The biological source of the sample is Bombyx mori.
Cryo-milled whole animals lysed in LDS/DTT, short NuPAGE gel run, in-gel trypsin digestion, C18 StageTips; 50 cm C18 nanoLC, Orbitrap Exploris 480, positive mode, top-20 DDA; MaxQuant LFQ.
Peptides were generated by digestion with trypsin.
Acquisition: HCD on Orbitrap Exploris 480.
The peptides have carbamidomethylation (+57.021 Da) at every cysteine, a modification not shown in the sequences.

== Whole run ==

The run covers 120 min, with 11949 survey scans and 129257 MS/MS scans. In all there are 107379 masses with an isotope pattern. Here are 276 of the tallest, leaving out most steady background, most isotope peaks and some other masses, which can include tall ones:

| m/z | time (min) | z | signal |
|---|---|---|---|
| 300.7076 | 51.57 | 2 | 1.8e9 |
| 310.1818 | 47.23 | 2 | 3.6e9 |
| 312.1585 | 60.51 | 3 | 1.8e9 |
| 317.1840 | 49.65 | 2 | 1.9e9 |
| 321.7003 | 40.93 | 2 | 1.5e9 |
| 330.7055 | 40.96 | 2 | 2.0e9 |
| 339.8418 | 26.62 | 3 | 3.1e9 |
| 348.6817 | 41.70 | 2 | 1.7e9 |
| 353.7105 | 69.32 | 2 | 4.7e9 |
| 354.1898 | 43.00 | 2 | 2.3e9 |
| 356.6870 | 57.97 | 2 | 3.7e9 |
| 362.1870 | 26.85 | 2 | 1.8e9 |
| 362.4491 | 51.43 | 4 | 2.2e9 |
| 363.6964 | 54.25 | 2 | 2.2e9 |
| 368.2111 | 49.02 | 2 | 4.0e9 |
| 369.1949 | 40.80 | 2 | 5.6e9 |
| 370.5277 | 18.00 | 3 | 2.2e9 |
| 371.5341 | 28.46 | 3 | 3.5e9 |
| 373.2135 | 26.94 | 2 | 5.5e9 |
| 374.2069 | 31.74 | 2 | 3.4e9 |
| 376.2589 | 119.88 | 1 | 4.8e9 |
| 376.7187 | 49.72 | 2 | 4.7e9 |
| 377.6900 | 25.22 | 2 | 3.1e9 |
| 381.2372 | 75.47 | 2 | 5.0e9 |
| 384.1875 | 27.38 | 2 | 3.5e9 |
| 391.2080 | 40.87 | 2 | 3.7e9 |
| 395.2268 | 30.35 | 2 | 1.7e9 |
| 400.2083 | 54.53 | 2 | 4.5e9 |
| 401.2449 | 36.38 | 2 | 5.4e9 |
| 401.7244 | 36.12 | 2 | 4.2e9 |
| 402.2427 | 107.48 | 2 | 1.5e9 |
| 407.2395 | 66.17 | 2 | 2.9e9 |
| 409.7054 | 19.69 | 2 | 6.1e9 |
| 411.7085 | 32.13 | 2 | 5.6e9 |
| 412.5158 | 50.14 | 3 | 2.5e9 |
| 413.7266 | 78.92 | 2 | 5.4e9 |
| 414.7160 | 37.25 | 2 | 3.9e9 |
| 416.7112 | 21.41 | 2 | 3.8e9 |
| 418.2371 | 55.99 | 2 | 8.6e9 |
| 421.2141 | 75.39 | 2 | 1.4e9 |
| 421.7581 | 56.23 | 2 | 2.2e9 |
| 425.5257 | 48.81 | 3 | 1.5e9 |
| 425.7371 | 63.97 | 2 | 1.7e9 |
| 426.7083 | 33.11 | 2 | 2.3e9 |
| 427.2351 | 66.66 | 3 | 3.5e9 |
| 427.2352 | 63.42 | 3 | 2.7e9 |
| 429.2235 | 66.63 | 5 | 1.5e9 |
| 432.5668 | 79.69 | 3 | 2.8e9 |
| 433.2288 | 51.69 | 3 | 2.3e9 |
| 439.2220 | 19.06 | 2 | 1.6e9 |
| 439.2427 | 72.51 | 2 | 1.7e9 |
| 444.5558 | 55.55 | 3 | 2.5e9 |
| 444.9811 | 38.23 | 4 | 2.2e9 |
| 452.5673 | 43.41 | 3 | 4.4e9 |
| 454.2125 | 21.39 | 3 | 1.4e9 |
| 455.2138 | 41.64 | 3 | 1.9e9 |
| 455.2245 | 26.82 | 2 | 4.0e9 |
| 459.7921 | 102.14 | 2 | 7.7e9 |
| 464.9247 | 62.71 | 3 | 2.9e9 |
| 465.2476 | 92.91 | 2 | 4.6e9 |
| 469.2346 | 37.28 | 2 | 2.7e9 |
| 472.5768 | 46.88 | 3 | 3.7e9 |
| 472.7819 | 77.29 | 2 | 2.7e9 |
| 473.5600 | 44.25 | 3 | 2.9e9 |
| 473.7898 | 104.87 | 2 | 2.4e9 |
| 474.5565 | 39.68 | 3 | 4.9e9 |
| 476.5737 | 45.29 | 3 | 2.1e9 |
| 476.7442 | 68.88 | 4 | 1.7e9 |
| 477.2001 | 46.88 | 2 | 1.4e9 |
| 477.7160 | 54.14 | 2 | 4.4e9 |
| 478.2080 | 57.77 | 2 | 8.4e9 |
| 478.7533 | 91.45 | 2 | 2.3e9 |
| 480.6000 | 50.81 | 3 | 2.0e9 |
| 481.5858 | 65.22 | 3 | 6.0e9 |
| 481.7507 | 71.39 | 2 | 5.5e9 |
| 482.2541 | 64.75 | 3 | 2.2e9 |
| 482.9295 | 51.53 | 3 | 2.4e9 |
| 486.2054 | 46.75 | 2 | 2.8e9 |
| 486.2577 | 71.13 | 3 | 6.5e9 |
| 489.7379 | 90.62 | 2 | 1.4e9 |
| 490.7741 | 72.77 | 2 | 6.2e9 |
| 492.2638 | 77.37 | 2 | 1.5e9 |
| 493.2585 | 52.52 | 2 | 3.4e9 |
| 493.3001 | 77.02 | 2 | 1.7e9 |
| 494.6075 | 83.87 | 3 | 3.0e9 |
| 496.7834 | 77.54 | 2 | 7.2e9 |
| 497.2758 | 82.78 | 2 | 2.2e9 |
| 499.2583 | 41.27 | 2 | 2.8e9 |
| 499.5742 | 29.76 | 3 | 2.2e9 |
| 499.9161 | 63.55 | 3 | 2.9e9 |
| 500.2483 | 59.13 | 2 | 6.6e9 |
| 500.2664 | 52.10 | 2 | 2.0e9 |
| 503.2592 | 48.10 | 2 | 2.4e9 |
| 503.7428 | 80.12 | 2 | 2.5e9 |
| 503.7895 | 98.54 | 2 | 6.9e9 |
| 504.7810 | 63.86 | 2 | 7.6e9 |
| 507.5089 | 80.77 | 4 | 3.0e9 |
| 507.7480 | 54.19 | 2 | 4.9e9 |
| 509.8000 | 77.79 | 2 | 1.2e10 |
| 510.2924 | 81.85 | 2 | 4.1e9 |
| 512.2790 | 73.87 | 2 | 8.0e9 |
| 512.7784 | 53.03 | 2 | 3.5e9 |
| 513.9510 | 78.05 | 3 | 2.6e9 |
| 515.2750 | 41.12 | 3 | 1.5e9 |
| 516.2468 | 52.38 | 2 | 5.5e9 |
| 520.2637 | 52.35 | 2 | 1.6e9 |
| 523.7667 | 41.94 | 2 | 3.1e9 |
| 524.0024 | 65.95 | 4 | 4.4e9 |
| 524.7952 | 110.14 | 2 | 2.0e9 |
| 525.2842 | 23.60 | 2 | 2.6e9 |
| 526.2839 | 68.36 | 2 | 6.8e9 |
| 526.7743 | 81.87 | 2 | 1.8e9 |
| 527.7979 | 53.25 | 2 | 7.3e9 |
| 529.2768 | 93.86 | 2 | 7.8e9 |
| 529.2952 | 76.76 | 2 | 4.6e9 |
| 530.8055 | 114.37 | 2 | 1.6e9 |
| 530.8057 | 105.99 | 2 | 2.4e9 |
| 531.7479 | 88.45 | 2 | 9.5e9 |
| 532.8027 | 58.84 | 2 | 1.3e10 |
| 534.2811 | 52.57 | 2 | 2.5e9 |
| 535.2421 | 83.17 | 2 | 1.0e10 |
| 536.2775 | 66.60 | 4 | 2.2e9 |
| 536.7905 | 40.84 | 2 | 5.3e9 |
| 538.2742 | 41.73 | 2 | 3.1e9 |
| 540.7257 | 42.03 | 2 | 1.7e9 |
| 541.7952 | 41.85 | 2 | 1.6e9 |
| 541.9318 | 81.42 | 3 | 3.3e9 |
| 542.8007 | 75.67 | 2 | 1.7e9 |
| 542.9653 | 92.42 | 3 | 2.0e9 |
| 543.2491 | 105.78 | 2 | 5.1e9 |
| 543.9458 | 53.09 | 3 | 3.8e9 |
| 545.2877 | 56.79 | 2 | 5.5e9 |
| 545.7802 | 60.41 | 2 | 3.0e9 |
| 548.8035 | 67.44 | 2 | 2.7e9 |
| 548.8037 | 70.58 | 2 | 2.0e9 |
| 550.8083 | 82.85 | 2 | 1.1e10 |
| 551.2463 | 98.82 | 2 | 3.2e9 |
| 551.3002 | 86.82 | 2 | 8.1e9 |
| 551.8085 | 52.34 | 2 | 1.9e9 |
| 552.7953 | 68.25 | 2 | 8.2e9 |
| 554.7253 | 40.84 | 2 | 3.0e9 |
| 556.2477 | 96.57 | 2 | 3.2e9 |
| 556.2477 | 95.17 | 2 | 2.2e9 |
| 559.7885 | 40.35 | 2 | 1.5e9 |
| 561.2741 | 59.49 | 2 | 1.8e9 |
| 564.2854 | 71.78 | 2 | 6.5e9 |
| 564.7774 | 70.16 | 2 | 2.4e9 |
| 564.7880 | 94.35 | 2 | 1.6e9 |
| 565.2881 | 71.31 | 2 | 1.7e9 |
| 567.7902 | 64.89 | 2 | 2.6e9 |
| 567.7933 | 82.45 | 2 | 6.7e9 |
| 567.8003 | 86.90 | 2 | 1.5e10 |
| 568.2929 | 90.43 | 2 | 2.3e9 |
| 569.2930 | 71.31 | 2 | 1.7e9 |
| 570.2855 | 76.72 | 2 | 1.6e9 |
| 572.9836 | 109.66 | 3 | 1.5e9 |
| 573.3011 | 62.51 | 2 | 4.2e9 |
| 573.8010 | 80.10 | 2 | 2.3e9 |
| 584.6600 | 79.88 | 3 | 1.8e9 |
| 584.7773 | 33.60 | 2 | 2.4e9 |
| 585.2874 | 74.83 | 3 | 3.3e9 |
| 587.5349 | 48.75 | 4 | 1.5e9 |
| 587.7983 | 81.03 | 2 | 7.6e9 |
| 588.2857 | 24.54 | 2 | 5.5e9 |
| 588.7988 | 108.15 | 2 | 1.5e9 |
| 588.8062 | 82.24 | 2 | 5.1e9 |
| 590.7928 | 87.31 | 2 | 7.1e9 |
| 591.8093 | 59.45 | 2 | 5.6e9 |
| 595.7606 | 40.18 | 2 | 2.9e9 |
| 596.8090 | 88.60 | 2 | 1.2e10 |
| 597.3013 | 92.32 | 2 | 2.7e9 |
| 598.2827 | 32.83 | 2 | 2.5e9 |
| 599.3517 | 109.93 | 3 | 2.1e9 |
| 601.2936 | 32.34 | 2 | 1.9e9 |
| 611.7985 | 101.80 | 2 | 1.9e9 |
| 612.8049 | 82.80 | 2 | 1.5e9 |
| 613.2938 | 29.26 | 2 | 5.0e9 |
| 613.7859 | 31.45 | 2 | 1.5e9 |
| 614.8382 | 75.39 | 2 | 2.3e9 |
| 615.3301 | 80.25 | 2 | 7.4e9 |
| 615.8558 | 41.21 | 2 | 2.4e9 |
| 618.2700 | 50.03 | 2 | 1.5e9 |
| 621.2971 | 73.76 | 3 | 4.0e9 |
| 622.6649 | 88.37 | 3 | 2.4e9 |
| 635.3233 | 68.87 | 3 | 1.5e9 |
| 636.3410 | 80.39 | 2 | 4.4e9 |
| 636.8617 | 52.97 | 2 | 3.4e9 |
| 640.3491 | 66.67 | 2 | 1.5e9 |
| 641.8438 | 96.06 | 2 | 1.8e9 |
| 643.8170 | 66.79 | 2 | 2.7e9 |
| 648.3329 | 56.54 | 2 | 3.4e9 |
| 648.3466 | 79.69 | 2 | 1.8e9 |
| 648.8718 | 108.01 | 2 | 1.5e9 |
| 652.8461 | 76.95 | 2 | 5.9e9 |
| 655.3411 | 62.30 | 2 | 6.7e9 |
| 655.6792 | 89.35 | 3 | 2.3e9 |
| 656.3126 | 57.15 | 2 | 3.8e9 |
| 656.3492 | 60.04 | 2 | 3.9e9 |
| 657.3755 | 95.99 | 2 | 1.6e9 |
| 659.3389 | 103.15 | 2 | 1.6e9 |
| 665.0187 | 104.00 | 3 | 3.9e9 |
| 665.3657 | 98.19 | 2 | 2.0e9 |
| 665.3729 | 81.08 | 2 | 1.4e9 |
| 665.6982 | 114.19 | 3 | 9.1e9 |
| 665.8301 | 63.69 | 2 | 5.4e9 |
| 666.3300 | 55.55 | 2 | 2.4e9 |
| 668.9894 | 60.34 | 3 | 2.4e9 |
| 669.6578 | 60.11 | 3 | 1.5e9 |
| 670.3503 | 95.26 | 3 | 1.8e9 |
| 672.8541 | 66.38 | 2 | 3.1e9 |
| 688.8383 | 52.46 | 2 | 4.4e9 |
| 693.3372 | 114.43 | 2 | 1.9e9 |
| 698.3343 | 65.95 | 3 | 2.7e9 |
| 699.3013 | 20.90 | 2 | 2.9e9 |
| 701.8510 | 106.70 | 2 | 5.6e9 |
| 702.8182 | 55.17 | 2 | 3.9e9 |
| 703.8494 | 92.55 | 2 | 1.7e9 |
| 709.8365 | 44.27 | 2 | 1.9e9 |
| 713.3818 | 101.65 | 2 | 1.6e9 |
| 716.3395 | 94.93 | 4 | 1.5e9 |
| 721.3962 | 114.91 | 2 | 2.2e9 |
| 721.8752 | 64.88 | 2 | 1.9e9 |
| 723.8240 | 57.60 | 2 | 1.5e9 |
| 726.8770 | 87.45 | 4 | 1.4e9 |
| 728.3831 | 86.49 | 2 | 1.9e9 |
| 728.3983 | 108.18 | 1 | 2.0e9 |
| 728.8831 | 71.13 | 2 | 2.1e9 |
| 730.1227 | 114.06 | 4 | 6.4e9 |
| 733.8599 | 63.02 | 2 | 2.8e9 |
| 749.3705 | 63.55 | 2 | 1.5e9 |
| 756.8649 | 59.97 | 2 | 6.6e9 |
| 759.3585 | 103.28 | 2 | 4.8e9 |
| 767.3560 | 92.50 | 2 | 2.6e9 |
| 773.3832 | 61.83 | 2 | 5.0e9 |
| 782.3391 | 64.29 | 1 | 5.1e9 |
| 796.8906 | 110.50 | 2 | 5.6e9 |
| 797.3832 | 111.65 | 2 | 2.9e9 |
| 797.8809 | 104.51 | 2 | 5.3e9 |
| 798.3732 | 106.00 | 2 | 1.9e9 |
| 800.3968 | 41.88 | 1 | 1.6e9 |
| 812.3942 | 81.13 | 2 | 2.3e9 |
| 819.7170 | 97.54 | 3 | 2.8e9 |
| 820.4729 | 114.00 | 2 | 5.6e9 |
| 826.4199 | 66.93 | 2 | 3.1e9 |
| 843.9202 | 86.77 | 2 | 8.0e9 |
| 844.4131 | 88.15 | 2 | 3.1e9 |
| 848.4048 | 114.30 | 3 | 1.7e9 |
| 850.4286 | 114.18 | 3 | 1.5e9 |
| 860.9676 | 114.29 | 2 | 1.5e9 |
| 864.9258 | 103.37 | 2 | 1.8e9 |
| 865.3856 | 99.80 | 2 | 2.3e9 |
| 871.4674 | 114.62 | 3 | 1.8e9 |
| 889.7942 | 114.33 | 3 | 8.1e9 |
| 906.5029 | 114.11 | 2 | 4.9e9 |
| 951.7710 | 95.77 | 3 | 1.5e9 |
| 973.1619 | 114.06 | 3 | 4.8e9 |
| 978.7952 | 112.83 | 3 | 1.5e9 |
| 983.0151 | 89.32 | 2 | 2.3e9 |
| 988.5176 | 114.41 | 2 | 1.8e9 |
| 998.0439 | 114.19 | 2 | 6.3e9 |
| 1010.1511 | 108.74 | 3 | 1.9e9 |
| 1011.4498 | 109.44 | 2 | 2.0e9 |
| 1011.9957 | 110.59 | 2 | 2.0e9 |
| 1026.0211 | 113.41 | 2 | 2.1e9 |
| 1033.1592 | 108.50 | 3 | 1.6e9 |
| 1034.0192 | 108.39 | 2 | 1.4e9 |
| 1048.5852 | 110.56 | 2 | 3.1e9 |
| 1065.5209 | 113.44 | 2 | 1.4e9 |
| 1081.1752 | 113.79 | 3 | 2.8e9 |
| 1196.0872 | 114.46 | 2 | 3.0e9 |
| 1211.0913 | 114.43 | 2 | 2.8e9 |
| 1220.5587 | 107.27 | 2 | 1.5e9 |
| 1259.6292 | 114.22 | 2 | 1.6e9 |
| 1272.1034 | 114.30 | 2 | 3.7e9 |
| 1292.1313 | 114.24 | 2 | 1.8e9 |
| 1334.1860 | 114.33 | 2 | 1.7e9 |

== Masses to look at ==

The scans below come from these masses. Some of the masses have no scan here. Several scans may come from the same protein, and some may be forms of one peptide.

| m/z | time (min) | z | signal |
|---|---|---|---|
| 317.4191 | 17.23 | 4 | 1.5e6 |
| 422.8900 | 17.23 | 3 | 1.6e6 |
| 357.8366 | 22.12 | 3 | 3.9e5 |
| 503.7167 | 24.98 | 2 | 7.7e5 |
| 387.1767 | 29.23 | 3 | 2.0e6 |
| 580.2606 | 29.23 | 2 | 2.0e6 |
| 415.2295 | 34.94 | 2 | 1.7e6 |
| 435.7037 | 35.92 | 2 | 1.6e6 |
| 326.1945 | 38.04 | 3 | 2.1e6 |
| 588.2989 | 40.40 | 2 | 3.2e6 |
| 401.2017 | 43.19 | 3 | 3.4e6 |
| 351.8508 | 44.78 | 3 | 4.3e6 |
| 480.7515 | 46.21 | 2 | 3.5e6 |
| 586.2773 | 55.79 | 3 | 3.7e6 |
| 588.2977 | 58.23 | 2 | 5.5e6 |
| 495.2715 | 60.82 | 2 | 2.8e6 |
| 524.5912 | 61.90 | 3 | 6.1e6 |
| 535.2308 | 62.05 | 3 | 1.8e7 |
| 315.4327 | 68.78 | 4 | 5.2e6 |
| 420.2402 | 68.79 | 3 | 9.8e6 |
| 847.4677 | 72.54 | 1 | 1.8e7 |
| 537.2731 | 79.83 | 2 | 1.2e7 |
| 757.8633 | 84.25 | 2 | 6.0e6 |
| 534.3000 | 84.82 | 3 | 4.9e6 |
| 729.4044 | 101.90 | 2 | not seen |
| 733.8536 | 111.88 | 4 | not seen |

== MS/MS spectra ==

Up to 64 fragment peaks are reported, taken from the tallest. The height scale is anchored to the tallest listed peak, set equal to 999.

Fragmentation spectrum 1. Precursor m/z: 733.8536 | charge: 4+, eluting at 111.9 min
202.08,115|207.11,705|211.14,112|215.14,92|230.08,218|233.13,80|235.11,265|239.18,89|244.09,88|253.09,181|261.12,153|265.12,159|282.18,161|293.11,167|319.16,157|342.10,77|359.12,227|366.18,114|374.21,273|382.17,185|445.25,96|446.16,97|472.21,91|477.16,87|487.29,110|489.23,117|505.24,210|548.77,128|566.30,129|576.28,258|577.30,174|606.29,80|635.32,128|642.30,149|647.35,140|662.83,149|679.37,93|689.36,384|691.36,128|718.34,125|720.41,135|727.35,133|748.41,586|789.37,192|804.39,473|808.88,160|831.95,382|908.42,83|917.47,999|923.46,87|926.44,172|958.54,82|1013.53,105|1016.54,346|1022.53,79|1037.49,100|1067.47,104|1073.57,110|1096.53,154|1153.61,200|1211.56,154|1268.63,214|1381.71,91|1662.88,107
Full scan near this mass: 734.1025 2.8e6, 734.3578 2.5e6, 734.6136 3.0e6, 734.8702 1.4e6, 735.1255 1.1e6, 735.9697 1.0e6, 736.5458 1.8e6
ID: LPYIFGGPLDNEYEIDGLHFHWGDK - secure
Source protein: Alpha-carbonic anhydrase domain-containing protein (101738069, A0A8R2AKQ6)
Ion assignments:
211.14	b2
319.16	y3
359.12	internal DNE
366.18	y9(3+)
374.21	b3
472.21	internal LDNE
487.29	b4
505.24	y4
548.77	y9(2+)
606.29	y10(2+)
635.32	internal PYIFGG
642.30	y5
662.83	y11(2+)
718.34	y12-H2O(2+)
720.41	a7
727.35	y12(2+)
748.41	b7
789.37	y6
808.88	y13(2+)
908.42	y7-H2O
926.44	y7
958.54	b9
1073.57	b10
1096.53	y9
1211.56	y10

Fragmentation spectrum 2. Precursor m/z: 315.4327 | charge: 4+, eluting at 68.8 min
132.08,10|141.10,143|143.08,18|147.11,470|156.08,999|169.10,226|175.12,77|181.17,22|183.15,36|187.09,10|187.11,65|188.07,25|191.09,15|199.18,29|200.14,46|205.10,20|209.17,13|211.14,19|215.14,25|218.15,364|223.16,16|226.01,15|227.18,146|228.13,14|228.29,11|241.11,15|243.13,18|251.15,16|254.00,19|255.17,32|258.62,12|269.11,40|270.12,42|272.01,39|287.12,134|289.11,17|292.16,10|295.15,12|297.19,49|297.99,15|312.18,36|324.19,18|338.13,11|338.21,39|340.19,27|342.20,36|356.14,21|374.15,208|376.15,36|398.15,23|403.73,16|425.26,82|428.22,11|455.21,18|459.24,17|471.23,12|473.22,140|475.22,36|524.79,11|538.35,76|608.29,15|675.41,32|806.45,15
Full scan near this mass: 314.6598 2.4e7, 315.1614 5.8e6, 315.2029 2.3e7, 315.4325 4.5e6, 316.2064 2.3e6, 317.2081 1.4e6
ID: LPLEMHIIHR - probable
Source protein: Alpha-carbonic anhydrase domain-containing protein (101738069, A0A8R2AKQ6)
Ion assignments:
175.12	y1
183.15	a2
211.14	b2
295.15	y2-NH3
312.18	y2
338.21	y5(2+)
403.73	y6(2+)
425.26	y3
459.24	y7-H2O(2+)
524.79	y8(2+)
538.35	y4
675.41	y5
806.45	y6

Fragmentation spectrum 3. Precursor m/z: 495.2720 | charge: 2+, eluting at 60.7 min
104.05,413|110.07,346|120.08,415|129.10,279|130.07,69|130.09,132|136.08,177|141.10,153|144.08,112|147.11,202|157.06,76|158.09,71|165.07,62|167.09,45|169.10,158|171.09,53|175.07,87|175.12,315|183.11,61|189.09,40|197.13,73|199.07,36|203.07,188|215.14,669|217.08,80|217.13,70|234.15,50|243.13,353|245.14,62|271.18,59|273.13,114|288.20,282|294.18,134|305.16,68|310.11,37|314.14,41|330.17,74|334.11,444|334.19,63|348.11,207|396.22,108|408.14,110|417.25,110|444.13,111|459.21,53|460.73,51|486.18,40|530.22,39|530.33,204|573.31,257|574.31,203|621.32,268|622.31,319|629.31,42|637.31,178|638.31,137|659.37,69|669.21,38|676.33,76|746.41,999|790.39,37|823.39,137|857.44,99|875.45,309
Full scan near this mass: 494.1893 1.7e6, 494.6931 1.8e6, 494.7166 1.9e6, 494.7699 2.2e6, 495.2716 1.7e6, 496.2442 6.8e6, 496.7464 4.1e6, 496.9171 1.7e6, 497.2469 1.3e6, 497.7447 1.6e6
ID: LESELEIR with an M+1 precursor - secure
Source protein: ubiquitinyl hydrolase 1 (101740742, A0A8R2AWA1)
Ion assignments:
158.09	y1-NH3
175.12	y1
215.14	a2
243.13	b2
271.18	y2-NH3
288.20	y2
330.17	b3
417.25	y3
459.21	b4
530.33	y4
659.37	y5
746.41	y6
857.44	y7-H2O
875.45	y7

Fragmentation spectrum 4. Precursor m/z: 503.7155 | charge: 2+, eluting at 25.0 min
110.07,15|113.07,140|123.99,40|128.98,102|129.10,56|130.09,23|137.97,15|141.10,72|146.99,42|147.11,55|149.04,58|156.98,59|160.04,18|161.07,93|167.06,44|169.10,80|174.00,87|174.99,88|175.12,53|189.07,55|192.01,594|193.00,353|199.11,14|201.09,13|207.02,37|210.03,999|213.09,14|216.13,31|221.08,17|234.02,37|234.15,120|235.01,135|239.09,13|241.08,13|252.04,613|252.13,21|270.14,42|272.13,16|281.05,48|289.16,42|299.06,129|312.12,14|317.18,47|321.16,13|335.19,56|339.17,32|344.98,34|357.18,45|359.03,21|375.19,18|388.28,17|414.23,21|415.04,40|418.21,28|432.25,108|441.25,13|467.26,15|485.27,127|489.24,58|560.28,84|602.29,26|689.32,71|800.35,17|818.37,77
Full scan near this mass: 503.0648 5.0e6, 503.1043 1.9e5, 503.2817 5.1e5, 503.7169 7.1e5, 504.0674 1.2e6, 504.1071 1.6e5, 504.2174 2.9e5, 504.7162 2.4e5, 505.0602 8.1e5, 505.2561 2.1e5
ID: GMEEAAENR - probable
Source protein: Vinculin (A0A8R2M8N6)
Ion assignments:
161.07	a2
175.12	y1
189.07	b2
272.13	y2-NH3
289.16	y2
418.21	y3
489.24	y4
560.28	y5
689.32	y6
800.35	y7-H2O
818.37	y7

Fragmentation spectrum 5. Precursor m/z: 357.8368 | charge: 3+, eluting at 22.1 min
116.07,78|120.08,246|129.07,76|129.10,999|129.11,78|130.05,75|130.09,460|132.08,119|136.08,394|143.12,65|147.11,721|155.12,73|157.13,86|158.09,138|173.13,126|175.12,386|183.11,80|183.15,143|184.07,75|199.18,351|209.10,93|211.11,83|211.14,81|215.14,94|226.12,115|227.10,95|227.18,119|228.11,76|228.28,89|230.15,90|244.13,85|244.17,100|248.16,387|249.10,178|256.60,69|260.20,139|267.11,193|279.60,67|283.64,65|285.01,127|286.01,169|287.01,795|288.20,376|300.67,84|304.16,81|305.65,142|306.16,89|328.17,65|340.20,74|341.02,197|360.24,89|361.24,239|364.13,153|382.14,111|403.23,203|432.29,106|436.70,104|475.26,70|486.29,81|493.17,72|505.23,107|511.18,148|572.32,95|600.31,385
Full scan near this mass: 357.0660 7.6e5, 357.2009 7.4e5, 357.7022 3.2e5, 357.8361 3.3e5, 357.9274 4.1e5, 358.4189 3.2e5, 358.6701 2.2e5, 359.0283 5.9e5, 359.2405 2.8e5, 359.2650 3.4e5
ID: EHDEEALTK - secure
Source protein: calcium/calmodulin-dependent protein kinase (CaMKII, D6RVR8)
Ion assignments:
116.07	y2-NH3(2+)
129.10	y1-H2O
130.09	y1-NH3
147.11	y1
230.15	y2-H2O
248.16	y2
249.10	b2-H2O
267.11	b2
361.24	y3
364.13	b3-H2O
382.14	b3
432.29	y4
493.17	b4-H2O
511.18	b4

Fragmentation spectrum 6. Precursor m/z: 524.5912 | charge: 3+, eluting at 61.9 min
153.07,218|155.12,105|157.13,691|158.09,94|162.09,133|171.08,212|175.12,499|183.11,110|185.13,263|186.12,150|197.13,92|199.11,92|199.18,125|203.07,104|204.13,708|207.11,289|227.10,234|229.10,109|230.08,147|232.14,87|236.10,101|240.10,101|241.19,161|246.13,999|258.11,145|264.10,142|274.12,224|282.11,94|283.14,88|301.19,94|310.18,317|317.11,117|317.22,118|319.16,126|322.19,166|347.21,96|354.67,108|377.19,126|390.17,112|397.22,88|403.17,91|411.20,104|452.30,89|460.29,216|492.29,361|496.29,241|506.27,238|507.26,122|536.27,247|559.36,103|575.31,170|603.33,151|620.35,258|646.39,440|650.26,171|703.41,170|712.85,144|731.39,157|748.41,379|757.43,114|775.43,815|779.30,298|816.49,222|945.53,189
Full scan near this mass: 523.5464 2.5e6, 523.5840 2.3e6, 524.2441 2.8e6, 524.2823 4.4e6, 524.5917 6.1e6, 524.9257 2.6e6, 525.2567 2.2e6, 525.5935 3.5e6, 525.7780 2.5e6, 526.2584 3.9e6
ID: FSDNYELKEELGK - probable
Source protein: calcium/calmodulin-dependent protein kinase (CaMKII, D6RVR8)
Ion assignments:
186.12	y2-H2O
204.13	y2
207.11	a2
317.22	y3
575.31	y5
703.41	y6
712.85	y12(2+)
816.49	y7
945.53	y8

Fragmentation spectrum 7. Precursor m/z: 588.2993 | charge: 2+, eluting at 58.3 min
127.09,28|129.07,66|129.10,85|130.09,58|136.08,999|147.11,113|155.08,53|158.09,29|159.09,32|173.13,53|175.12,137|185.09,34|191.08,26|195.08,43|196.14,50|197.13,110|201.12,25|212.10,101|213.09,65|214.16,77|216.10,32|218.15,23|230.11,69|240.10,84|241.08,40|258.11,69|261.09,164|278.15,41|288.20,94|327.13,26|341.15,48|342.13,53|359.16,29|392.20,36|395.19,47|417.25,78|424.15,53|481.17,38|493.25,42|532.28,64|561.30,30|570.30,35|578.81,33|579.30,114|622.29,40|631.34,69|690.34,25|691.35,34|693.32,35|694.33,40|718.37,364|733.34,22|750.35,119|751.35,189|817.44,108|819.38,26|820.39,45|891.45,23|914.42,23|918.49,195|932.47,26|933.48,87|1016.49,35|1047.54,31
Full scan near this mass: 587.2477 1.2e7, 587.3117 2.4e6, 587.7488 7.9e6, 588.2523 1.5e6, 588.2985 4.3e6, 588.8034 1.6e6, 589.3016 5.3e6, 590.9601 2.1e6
ID: QETVSVDELR - secure
Source protein: ubiquitinyl hydrolase 1 (101740742, A0A8R2AWA1)
Ion assignments:
158.09	y1-NH3
175.12	y1
230.11	a2
240.10	b2-H2O
241.08	b2-NH3
258.11	b2
288.20	y2
341.15	b3-H2O
342.13	b3-NH3
359.16	b3
417.25	y3
532.28	y4
579.30	p-H2O(2+)
631.34	y5
718.37	y6
817.44	y7
918.49	y8
1047.54	y9

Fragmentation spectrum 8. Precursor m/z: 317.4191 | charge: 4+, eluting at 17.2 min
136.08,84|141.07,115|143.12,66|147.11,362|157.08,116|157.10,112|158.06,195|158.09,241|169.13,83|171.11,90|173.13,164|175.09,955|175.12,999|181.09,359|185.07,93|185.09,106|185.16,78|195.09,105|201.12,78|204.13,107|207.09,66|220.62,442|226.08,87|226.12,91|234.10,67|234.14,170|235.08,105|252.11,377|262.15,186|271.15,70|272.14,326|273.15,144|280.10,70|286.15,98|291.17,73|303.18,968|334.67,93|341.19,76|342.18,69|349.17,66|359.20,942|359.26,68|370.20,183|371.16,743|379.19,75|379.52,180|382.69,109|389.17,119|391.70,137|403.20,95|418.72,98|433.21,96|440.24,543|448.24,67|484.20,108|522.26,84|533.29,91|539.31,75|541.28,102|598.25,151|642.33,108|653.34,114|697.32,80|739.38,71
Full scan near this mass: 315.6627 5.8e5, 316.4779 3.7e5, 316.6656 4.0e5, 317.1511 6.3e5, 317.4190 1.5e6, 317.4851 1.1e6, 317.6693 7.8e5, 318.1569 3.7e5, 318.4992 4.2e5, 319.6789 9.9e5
ID: LQDKENVHGAR - secure
Source protein: ubiquitinyl hydrolase 1 (101740742, A0A8R2AWA1)
Ion assignments:
158.09	y1-NH3
175.12	y1
220.62	y4(2+)
286.15	y3-NH3
303.18	y3
382.69	y7-H2O(2+)
391.70	y7(2+)
440.24	y4
539.31	y5
653.34	y6

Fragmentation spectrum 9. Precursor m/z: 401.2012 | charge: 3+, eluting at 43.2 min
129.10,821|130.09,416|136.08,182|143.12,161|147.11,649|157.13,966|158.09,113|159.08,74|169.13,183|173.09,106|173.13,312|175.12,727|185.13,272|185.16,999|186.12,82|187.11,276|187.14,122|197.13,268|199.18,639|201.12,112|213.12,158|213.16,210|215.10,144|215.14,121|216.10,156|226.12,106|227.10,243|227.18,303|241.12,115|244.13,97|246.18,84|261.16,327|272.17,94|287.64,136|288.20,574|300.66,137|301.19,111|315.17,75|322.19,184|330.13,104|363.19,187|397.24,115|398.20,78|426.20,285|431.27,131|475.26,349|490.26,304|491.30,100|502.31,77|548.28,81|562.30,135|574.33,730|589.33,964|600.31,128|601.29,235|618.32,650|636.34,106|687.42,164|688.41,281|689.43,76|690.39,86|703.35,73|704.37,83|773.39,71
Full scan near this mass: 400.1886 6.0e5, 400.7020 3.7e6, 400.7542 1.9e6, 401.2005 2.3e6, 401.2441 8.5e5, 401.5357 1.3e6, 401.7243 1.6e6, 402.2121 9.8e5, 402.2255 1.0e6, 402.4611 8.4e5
ID: VAEEHFDNLK - probable
Source protein: Vinculin (A0A8R2M8N6)
Ion assignments:
129.10	y1-H2O
130.09	y1-NH3
143.12	a2
147.11	y1
601.29	p(2+)
618.32	y5-H2O
636.34	y5
773.39	y6

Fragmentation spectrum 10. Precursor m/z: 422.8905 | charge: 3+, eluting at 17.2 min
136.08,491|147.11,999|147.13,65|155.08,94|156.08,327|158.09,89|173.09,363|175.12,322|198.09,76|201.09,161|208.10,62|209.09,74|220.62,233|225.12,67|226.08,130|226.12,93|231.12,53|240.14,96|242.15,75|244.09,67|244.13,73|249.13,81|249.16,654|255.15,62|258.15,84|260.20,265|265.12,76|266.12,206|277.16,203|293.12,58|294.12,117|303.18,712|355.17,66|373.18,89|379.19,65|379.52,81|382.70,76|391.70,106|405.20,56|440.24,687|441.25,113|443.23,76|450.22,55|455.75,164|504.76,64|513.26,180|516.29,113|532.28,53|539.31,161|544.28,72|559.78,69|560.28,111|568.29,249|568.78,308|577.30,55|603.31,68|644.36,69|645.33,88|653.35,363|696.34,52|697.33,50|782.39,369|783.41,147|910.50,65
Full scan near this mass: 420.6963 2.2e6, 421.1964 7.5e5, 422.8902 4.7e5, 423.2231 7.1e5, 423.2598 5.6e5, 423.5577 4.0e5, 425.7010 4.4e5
The same neutral mass as scan 8, at another charge and at about the same time. Recurring here: that scan's y1, y3, y4, y4(2+), y5, y6 and y7(2+).
ID: LQDKENVHGAR - secure
Source protein: ubiquitinyl hydrolase 1 (101740742, A0A8R2AWA1)
Ion assignments:
158.09	y1-NH3
175.12	y1
220.62	y4(2+)
225.12	b2-NH3
240.14	internal KE-H2O
242.15	b2
244.09	internal QD
244.13	internal DK
258.15	internal KE
303.18	y3
382.70	y7-H2O(2+)
391.70	y7(2+)
405.20	b7-H2O(2+)
440.24	y4
455.75	y8(2+)
504.76	y9-NH3(2+)
513.26	y9(2+)
539.31	y5
568.29	y10-H2O(2+)
568.78	y10-NH3(2+)
577.30	y10(2+)
653.35	y6
782.39	y7
910.50	y8

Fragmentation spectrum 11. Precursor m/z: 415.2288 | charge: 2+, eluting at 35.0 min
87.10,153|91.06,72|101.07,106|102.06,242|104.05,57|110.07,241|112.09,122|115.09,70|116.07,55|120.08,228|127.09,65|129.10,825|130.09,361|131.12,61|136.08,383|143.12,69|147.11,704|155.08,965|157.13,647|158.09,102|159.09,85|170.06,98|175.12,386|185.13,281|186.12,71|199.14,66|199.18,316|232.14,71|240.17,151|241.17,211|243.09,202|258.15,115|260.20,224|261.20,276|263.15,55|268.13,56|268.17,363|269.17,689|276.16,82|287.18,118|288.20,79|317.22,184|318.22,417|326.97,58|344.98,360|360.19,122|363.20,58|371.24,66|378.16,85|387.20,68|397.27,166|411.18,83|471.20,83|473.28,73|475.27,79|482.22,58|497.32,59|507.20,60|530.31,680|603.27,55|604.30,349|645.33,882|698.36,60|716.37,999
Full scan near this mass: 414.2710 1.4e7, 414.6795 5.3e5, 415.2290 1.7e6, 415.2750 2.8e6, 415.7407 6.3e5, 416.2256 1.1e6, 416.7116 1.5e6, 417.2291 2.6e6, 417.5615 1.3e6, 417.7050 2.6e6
ID: IADGLQGR - secure
Source protein: Vinculin (A0A8R2M8N6)
Ion assignments:
101.07	imm. Q
112.09	imm. R-NH3
157.13	a2
158.09	y1-NH3
175.12	y1
185.13	b2
232.14	y2
473.28	y4
530.31	y5
645.33	y6
698.36	y7-H2O
716.37	y7

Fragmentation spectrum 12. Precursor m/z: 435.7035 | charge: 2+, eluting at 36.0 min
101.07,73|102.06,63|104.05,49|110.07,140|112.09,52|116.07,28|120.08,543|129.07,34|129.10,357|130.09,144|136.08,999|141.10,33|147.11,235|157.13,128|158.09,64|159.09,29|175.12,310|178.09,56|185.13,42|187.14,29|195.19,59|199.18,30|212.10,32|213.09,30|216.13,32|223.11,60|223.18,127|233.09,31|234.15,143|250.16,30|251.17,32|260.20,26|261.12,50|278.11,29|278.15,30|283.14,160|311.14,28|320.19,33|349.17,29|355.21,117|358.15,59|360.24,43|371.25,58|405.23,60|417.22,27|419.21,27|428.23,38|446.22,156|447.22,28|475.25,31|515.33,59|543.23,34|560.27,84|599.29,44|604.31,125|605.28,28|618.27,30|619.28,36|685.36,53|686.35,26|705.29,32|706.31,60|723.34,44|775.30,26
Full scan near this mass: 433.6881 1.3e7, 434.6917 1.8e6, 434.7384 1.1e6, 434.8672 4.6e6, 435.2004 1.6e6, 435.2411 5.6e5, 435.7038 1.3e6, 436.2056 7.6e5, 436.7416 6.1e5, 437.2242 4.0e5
ID: FYNPDSK - secure
Source protein: Vinculin (A0A8R2M8N6)
Ion assignments:
120.08	imm. F
129.10	y1-H2O
130.09	y1-NH3
136.08	imm. Y
147.11	y1
212.10	internal NP
213.09	internal PD
216.13	y2-H2O
234.15	y2
278.11	internal YN
283.14	a2
311.14	b2
349.17	y3
446.22	y4
560.27	y5
706.31	y6-NH3
723.34	y6

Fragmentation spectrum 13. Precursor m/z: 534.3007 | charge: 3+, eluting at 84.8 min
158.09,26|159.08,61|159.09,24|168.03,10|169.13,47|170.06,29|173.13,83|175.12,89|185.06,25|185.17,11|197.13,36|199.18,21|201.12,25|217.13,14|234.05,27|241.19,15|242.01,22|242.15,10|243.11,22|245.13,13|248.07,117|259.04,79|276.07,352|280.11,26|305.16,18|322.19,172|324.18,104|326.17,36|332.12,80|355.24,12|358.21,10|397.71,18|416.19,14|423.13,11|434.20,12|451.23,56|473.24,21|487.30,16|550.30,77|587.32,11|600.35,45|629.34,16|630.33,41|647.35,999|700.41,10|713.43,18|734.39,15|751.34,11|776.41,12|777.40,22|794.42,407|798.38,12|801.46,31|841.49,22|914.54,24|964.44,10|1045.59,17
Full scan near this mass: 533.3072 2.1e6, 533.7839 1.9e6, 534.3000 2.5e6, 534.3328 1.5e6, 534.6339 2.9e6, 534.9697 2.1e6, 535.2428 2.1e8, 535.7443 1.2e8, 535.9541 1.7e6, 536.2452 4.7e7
ID: SLINQMLTVNPSKR - probable
Source protein: calcium/calmodulin-dependent protein kinase (CaMKII, D6RVR8)
Ion assignments:
158.09	y1-NH3
173.13	a2
175.12	y1
201.12	b2
487.30	y4
587.32	y10(2+)
700.41	y6
801.46	y7
914.54	y8
1045.59	y9
Apparently also in the isolation window: DCFPVEFR (2+), giving b2 276.07, y2 322.19, b3 423.13, y3 451.23, y4 550.30, y5 647.35, y6 794.42

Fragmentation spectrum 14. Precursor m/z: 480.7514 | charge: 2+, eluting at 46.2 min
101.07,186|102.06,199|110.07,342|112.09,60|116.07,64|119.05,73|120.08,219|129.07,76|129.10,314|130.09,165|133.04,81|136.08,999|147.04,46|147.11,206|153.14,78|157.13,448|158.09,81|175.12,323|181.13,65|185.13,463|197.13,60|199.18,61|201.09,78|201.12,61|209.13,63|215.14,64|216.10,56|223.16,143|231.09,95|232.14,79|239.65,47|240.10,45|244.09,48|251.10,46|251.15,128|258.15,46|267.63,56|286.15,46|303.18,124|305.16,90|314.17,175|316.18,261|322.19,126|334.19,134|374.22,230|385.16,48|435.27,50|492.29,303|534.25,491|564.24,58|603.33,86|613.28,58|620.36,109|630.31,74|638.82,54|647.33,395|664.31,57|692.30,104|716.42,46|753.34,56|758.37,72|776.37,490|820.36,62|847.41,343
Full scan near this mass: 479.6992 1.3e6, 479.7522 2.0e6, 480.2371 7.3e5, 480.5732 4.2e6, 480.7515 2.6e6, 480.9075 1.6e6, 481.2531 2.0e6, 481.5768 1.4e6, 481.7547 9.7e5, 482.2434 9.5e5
ID: LAELCAAGR - secure
Source protein: Vinculin (A0A8R2M8N6)
Ion assignments:
102.06	imm. E
112.09	imm. R-NH3
133.04	imm. C(cam)
157.13	a2
158.09	y1-NH3
175.12	y1
185.13	b2
232.14	y2
267.63	y5(2+)
303.18	y3
314.17	b3
374.22	y4
534.25	y5
647.33	y6
758.37	y7-H2O
776.37	y7
847.41	y8

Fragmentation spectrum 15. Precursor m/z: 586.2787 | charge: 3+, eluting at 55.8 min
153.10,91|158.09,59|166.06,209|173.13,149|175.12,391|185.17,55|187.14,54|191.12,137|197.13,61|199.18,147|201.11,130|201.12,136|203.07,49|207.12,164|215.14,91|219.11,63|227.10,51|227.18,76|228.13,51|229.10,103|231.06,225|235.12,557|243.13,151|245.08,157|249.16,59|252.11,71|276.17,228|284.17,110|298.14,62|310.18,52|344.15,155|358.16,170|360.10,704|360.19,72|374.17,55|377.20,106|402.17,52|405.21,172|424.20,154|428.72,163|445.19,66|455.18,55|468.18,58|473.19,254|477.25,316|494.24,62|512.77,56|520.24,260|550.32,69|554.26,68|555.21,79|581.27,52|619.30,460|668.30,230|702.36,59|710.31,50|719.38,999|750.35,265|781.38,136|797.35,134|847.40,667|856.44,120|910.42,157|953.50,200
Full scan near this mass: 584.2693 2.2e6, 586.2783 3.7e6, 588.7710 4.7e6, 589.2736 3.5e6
ID: LSSEHNLEPMVDETR - secure
Source protein: ubiquitinyl hydrolase 1 (101740742, A0A8R2AWA1)
Ion assignments:
158.09	y1-NH3
173.13	a2
175.12	y1
201.12	b2
252.11	y4-NH3(2+)
276.17	y2
344.15	internal VDE
405.21	y3
424.20	y7(2+)
445.19	internal VDET
468.18	internal SEHN
494.24	internal EHNL
520.24	y4
554.26	b5
619.30	y5
668.30	b6
750.35	y6
781.38	b7
847.40	y7
910.42	b8

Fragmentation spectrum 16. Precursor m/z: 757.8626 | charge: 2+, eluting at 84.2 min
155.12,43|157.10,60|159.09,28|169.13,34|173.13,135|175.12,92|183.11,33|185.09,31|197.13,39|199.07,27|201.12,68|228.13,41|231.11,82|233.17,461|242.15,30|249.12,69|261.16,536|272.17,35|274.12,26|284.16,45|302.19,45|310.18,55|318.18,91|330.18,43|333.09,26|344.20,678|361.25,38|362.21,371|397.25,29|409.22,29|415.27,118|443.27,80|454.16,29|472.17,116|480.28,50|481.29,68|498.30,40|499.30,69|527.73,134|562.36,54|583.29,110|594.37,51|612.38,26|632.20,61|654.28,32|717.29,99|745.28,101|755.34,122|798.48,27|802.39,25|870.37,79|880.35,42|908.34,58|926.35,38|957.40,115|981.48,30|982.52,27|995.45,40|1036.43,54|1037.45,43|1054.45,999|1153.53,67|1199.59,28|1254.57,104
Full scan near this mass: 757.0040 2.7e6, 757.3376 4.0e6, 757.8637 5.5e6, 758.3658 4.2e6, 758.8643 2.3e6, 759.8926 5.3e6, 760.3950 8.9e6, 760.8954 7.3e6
ID: IFTVPSDGDCLYK - secure
Source protein: ubiquitinyl hydrolase 1 (101740742, A0A8R2AWA1)
Ion assignments:
157.10	internal PS-CO
169.13	internal VP-CO
173.13	internal TV-CO
183.11	internal TV-H2O
185.09	internal PS
197.13	internal VP
201.12	internal TV
231.11	internal FT-H2O
233.17	a2
249.12	internal FT
261.16	b2
274.12	internal CL
284.16	internal VPS
310.18	y2
333.09	internal GDC
344.20	b3-H2O
362.21	b3
443.27	b4-H2O
472.17	internal PSDGD
527.73	y9(2+)
583.29	y4
632.20	internal PSDGDC
755.34	y6
870.37	y7
957.40	y8
1036.43	y9-H2O
1054.45	y9
1153.53	y10
1254.57	y11

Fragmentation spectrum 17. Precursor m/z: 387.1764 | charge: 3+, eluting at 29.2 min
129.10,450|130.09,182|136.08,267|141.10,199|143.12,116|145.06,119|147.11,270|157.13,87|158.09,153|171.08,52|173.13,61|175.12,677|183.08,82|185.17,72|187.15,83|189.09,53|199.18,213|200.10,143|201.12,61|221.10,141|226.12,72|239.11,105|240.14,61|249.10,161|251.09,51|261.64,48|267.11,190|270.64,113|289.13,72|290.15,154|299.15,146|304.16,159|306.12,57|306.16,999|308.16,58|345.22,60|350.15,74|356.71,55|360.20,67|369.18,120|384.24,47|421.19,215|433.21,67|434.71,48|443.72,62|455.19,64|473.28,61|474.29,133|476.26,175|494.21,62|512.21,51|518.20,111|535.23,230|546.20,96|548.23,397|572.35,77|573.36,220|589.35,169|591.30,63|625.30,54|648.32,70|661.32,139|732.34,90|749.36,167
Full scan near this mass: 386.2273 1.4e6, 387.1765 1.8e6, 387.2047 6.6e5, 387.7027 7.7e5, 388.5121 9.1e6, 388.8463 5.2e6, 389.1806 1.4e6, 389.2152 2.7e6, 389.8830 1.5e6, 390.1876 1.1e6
ID: GSEHTLNDMR - secure
Source protein: Alpha-carbonic anhydrase domain-containing protein (101738069, A0A8R2AKQ6)
Ion assignments:
145.06	b2
158.09	y1-NH3
175.12	y1
289.13	y2-NH3
306.16	y2
421.19	y3
434.71	y7-H2O(2+)
443.72	y7(2+)
455.19	internal SEHT
494.21	b5-H2O
512.21	b5
518.20	y4-NH3
535.23	y4
625.30	b6
648.32	y5
732.34	y6-NH3
749.36	y6

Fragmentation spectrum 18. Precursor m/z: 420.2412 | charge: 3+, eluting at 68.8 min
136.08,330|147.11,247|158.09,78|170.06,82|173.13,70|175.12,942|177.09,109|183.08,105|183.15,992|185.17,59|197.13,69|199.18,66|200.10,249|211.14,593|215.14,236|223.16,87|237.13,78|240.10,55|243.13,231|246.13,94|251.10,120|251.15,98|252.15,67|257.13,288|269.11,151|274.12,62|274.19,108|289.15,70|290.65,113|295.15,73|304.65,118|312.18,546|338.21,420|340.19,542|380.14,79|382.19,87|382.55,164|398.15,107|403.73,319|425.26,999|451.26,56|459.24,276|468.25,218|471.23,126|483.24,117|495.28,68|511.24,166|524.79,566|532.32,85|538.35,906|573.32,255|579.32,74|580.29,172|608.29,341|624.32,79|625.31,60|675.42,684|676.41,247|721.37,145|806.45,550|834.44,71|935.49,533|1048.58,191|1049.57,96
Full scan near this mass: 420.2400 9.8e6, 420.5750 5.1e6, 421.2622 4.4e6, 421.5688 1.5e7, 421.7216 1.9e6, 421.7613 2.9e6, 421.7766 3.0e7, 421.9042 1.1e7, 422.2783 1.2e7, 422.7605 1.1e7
Same neutral mass as scan 2, in a different charge state and at about the same time. The peaks in common include scan 2's y1, y2, y3, y4, y5(2+), y6, y6(2+) and y8(2+).
ID: LPLEMHIIHR - secure
Source protein: Alpha-carbonic anhydrase domain-containing protein (101738069, A0A8R2AKQ6)
Ion assignments:
158.09	y1-NH3
175.12	y1
183.15	a2
211.14	b2
215.14	internal LE-CO
223.16	internal HI-CO
243.13	internal LE
251.15	internal HI
269.11	internal MH
295.15	y2-NH3
312.18	y2
338.21	y5(2+)
340.19	internal PLE
380.14	internal EMH-H2O
382.19	internal MHI
382.55	y9(3+)
398.15	internal EMH
403.73	y6(2+)
425.26	y3
459.24	y7-H2O(2+)
468.25	y7(2+)
471.23	internal PLEM
495.28	internal MHII
511.24	internal LEMH
524.79	y8(2+)
538.35	y4
573.32	y9(2+)
608.29	internal PLEMH
721.37	b6
806.45	y6
935.49	y7
1048.58	y8

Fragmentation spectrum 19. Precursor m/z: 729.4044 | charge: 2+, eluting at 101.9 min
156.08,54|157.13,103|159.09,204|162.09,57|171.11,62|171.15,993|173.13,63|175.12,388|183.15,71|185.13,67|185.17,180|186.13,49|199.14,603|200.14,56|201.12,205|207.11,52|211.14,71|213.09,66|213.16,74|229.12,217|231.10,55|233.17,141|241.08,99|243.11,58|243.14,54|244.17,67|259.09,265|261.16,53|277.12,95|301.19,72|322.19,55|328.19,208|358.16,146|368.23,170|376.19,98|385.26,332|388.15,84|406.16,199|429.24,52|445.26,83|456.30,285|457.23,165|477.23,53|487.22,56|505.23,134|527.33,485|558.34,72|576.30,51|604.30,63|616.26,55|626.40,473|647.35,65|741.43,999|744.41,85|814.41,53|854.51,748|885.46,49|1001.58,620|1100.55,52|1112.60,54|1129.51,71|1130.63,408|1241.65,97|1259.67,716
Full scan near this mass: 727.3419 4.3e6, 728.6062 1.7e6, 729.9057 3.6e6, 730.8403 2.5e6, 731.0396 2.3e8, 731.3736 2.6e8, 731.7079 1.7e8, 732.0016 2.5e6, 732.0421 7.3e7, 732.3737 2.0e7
ID: VVEEFIDVAAPLR - secure
Source protein: Vinculin (A0A8R2M8N6)
Ion assignments:
171.11	internal VA
171.15	a2
175.12	y1
183.15	internal PL-CO
199.14	b2
201.12	internal VE-CO
211.14	internal PL
229.12	internal VE
231.10	internal EE-CO
233.17	internal FI-CO
241.08	internal EE-H2O
259.09	internal EE
261.16	internal FI
277.12	internal EF
328.19	b3
358.16	internal VEE
368.23	y3-NH3
376.19	internal FID
385.26	y3
388.15	internal EEF-H2O
406.16	internal EEF
429.24	a4
456.30	y4
457.23	b4
505.23	internal VEEF
527.33	y5
576.30	a5
604.30	b5
626.40	y6
741.43	y7
814.41	b7-H2O
854.51	y8
1001.58	y9
1130.63	y10
1241.65	y11-H2O
1259.67	y11

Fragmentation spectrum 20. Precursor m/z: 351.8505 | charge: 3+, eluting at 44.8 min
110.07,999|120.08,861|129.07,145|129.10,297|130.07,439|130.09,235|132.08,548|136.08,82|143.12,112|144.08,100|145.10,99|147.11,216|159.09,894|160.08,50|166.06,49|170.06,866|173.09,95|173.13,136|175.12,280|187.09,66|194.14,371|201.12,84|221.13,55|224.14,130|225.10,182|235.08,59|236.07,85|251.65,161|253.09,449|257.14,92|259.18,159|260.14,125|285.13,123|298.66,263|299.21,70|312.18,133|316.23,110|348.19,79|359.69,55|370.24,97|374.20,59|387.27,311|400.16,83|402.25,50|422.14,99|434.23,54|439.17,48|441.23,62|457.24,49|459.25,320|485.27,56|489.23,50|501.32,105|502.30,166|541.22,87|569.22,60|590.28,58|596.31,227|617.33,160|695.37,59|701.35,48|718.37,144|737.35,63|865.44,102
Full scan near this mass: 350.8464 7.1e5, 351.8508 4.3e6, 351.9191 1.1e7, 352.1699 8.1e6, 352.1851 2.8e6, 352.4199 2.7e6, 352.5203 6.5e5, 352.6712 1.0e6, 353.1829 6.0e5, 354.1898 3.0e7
ID: WTAVHFHR - secure
Source protein: calcium/calmodulin-dependent protein kinase (CaMKII, D6RVR8)
Ion assignments:
110.07	imm. H
120.08	imm. F
159.09	imm. W
175.12	y1
260.14	a2
298.66	y4(2+)
312.18	y2
348.19	y5(2+)
434.23	y7(2+)
459.25	y3
596.31	y4
695.37	y5

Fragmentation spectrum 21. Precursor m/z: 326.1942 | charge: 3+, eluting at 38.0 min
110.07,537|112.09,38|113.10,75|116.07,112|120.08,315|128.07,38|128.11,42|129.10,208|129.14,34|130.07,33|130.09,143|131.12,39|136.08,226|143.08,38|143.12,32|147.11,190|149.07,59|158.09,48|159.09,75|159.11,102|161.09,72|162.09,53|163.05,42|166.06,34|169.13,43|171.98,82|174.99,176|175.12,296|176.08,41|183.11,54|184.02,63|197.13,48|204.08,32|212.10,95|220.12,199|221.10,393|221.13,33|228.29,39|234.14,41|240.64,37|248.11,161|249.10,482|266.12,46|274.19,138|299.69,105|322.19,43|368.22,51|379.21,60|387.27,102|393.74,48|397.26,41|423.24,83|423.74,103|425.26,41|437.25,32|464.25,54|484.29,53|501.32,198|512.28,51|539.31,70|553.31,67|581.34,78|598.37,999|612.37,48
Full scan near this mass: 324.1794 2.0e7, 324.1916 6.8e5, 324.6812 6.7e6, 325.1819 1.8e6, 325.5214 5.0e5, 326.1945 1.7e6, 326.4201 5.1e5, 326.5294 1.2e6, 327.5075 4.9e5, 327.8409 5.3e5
ID: LQHPNIVR - secure
Source protein: calcium/calmodulin-dependent protein kinase (CaMKII, D6RVR8)
Ion assignments:
110.07	imm. H
112.09	imm. R-NH3
158.09	y1-NH3
175.12	y1
274.19	y2
299.69	y5(2+)
368.22	y6(2+)
379.21	b3
387.27	y3
423.74	y7-NH3(2+)
484.29	y4-NH3
501.32	y4
581.34	y5-NH3
598.37	y5

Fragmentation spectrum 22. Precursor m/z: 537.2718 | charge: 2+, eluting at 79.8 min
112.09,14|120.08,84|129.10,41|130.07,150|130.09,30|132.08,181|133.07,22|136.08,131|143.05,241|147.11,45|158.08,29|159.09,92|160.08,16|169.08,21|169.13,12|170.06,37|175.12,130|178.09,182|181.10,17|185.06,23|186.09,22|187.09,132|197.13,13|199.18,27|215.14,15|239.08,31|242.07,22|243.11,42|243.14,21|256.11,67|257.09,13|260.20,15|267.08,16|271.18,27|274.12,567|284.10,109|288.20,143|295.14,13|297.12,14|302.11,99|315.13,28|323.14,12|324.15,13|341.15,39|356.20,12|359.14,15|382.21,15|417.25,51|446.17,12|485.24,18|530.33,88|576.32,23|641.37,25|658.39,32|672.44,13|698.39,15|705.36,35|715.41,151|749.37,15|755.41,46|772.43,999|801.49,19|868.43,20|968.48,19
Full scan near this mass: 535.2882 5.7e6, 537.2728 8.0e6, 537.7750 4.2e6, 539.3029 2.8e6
ID: DWGGQLELR - secure
Source protein: ubiquitinyl hydrolase 1 (101740742, A0A8R2AWA1)
Ion assignments:
112.09	imm. R-NH3
159.09	imm. W
175.12	y1
186.09	internal GQ
215.14	internal LE-CO
243.11	internal GGQ
243.14	internal LE
271.18	y2-NH3
274.12	a2
284.10	b2-H2O
288.20	y2
302.11	b2
356.20	internal GGQL
359.14	b3
417.25	y3
530.33	y4
641.37	y5-NH3
658.39	y5
698.39	y6-NH3
715.41	y6
755.41	y7-NH3
772.43	y7

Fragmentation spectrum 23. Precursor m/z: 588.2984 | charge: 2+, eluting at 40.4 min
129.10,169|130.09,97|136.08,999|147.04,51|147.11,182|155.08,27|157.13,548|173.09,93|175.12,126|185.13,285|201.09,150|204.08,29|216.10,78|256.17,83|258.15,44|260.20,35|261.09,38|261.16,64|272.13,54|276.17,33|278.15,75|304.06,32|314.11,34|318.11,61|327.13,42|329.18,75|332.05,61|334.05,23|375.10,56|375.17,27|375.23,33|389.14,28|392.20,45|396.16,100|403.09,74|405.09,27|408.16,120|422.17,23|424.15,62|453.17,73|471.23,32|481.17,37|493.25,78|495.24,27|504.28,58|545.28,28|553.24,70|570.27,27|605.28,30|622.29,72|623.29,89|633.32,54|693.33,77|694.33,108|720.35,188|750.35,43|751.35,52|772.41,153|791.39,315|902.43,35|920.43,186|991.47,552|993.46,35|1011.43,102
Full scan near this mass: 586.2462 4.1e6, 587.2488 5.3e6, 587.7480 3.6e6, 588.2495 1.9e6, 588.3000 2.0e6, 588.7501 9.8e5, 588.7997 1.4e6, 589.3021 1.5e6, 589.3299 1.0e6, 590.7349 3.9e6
ID: AIAEASEEVTR - secure
Source protein: Vinculin (A0A8R2M8N6)
Ion assignments:
157.13	a2
175.12	y1
185.13	b2
256.17	b3
272.13	internal AEA
276.17	y2
504.28	y4
633.32	y5
720.35	y6
791.39	y7
902.43	y8-H2O
920.43	y8
991.47	y9

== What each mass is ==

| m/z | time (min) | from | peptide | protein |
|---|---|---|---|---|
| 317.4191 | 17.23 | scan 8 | LQDKENVHGAR | ubiquitinyl hydrolase 1 (A0A8R2AWA1) |
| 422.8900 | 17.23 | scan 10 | LQDKENVHGAR | ubiquitinyl hydrolase 1 (A0A8R2AWA1) |
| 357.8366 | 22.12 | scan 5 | EHDEEALTK | CaMKII |
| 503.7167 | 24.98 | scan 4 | GMEEAAENR | Vinculin (A0A8R2M8N6) |
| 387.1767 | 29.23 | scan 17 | GSEHTLNDMR | Alpha-carbonic anhydrase domain-containing protein (A0A8R2AKQ6) |
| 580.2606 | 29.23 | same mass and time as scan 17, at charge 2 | GSEHTLNDMR | Alpha-carbonic anhydrase domain-containing protein (A0A8R2AKQ6) |
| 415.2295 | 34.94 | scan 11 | IADGLQGR | Vinculin (A0A8R2M8N6) |
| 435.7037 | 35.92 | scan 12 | FYNPDSK | Vinculin (A0A8R2M8N6) |
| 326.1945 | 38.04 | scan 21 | LQHPNIVR | CaMKII |
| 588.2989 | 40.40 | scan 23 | AIAEASEEVTR | Vinculin (A0A8R2M8N6) |
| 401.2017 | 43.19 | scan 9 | VAEEHFDNLK | Vinculin (A0A8R2M8N6) |
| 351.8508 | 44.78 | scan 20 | WTAVHFHR | CaMKII |
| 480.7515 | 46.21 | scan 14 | LAELCAAGR | Vinculin (A0A8R2M8N6) |
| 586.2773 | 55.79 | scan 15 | LSSEHNLEPMVDETR | ubiquitinyl hydrolase 1 (A0A8R2AWA1) |
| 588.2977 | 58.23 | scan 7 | QETVSVDELR | ubiquitinyl hydrolase 1 (A0A8R2AWA1) |
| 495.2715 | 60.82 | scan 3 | LESELEIR with an M+1 precursor | ubiquitinyl hydrolase 1 (A0A8R2AWA1) |
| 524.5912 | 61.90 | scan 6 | FSDNYELKEELGK | CaMKII |
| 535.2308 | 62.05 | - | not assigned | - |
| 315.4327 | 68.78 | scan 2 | LPLEMHIIHR | Alpha-carbonic anhydrase domain-containing protein (A0A8R2AKQ6) |
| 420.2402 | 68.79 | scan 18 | LPLEMHIIHR | Alpha-carbonic anhydrase domain-containing protein (A0A8R2AKQ6) |
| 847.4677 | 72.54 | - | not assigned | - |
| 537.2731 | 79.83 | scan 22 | DWGGQLELR | ubiquitinyl hydrolase 1 (A0A8R2AWA1) |
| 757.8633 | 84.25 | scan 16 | IFTVPSDGDCLYK | ubiquitinyl hydrolase 1 (A0A8R2AWA1) |
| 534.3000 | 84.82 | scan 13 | SLINQMLTVNPSKR | CaMKII |
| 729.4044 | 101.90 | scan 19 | VVEEFIDVAAPLR | Vinculin (A0A8R2M8N6) |
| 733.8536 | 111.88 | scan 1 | LPYIFGGPLDNEYEIDGLHFHWGDK | Alpha-carbonic anhydrase domain-containing protein (A0A8R2AKQ6) |

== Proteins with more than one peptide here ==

- Scans 1, 2, 17 and 18: 3 peptides of Alpha-carbonic anhydrase domain-containing protein (101738069, A0A8R2AKQ6). These scans cover residues 103-127 and 131-150 of its 320 residues.
- Scans 3, 7, 8, 10, 15, 16 and 22: 6 peptides of ubiquitinyl hydrolase 1 (101740742, A0A8R2AWA1). These scans cover residues 52-59, 69-83, 112-122, 140-152, 163-172 and 216-224 of its 284 residues.
- Scans 4, 9, 11, 12, 14, 19 and 23: 7 peptides of Vinculin (A0A8R2M8N6). These scans cover residues 221-229, 419-426, 445-453, 485-497, 573-589 and 852-862 of its 965 residues.
- Scans 5, 6, 13, 20 and 21: 5 peptides of calcium/calmodulin-dependent protein kinase (CaMKII, D6RVR8). These scans cover residues 13-25, 71-78, 250-263, 364-372 and 502-509 of its 510 residues.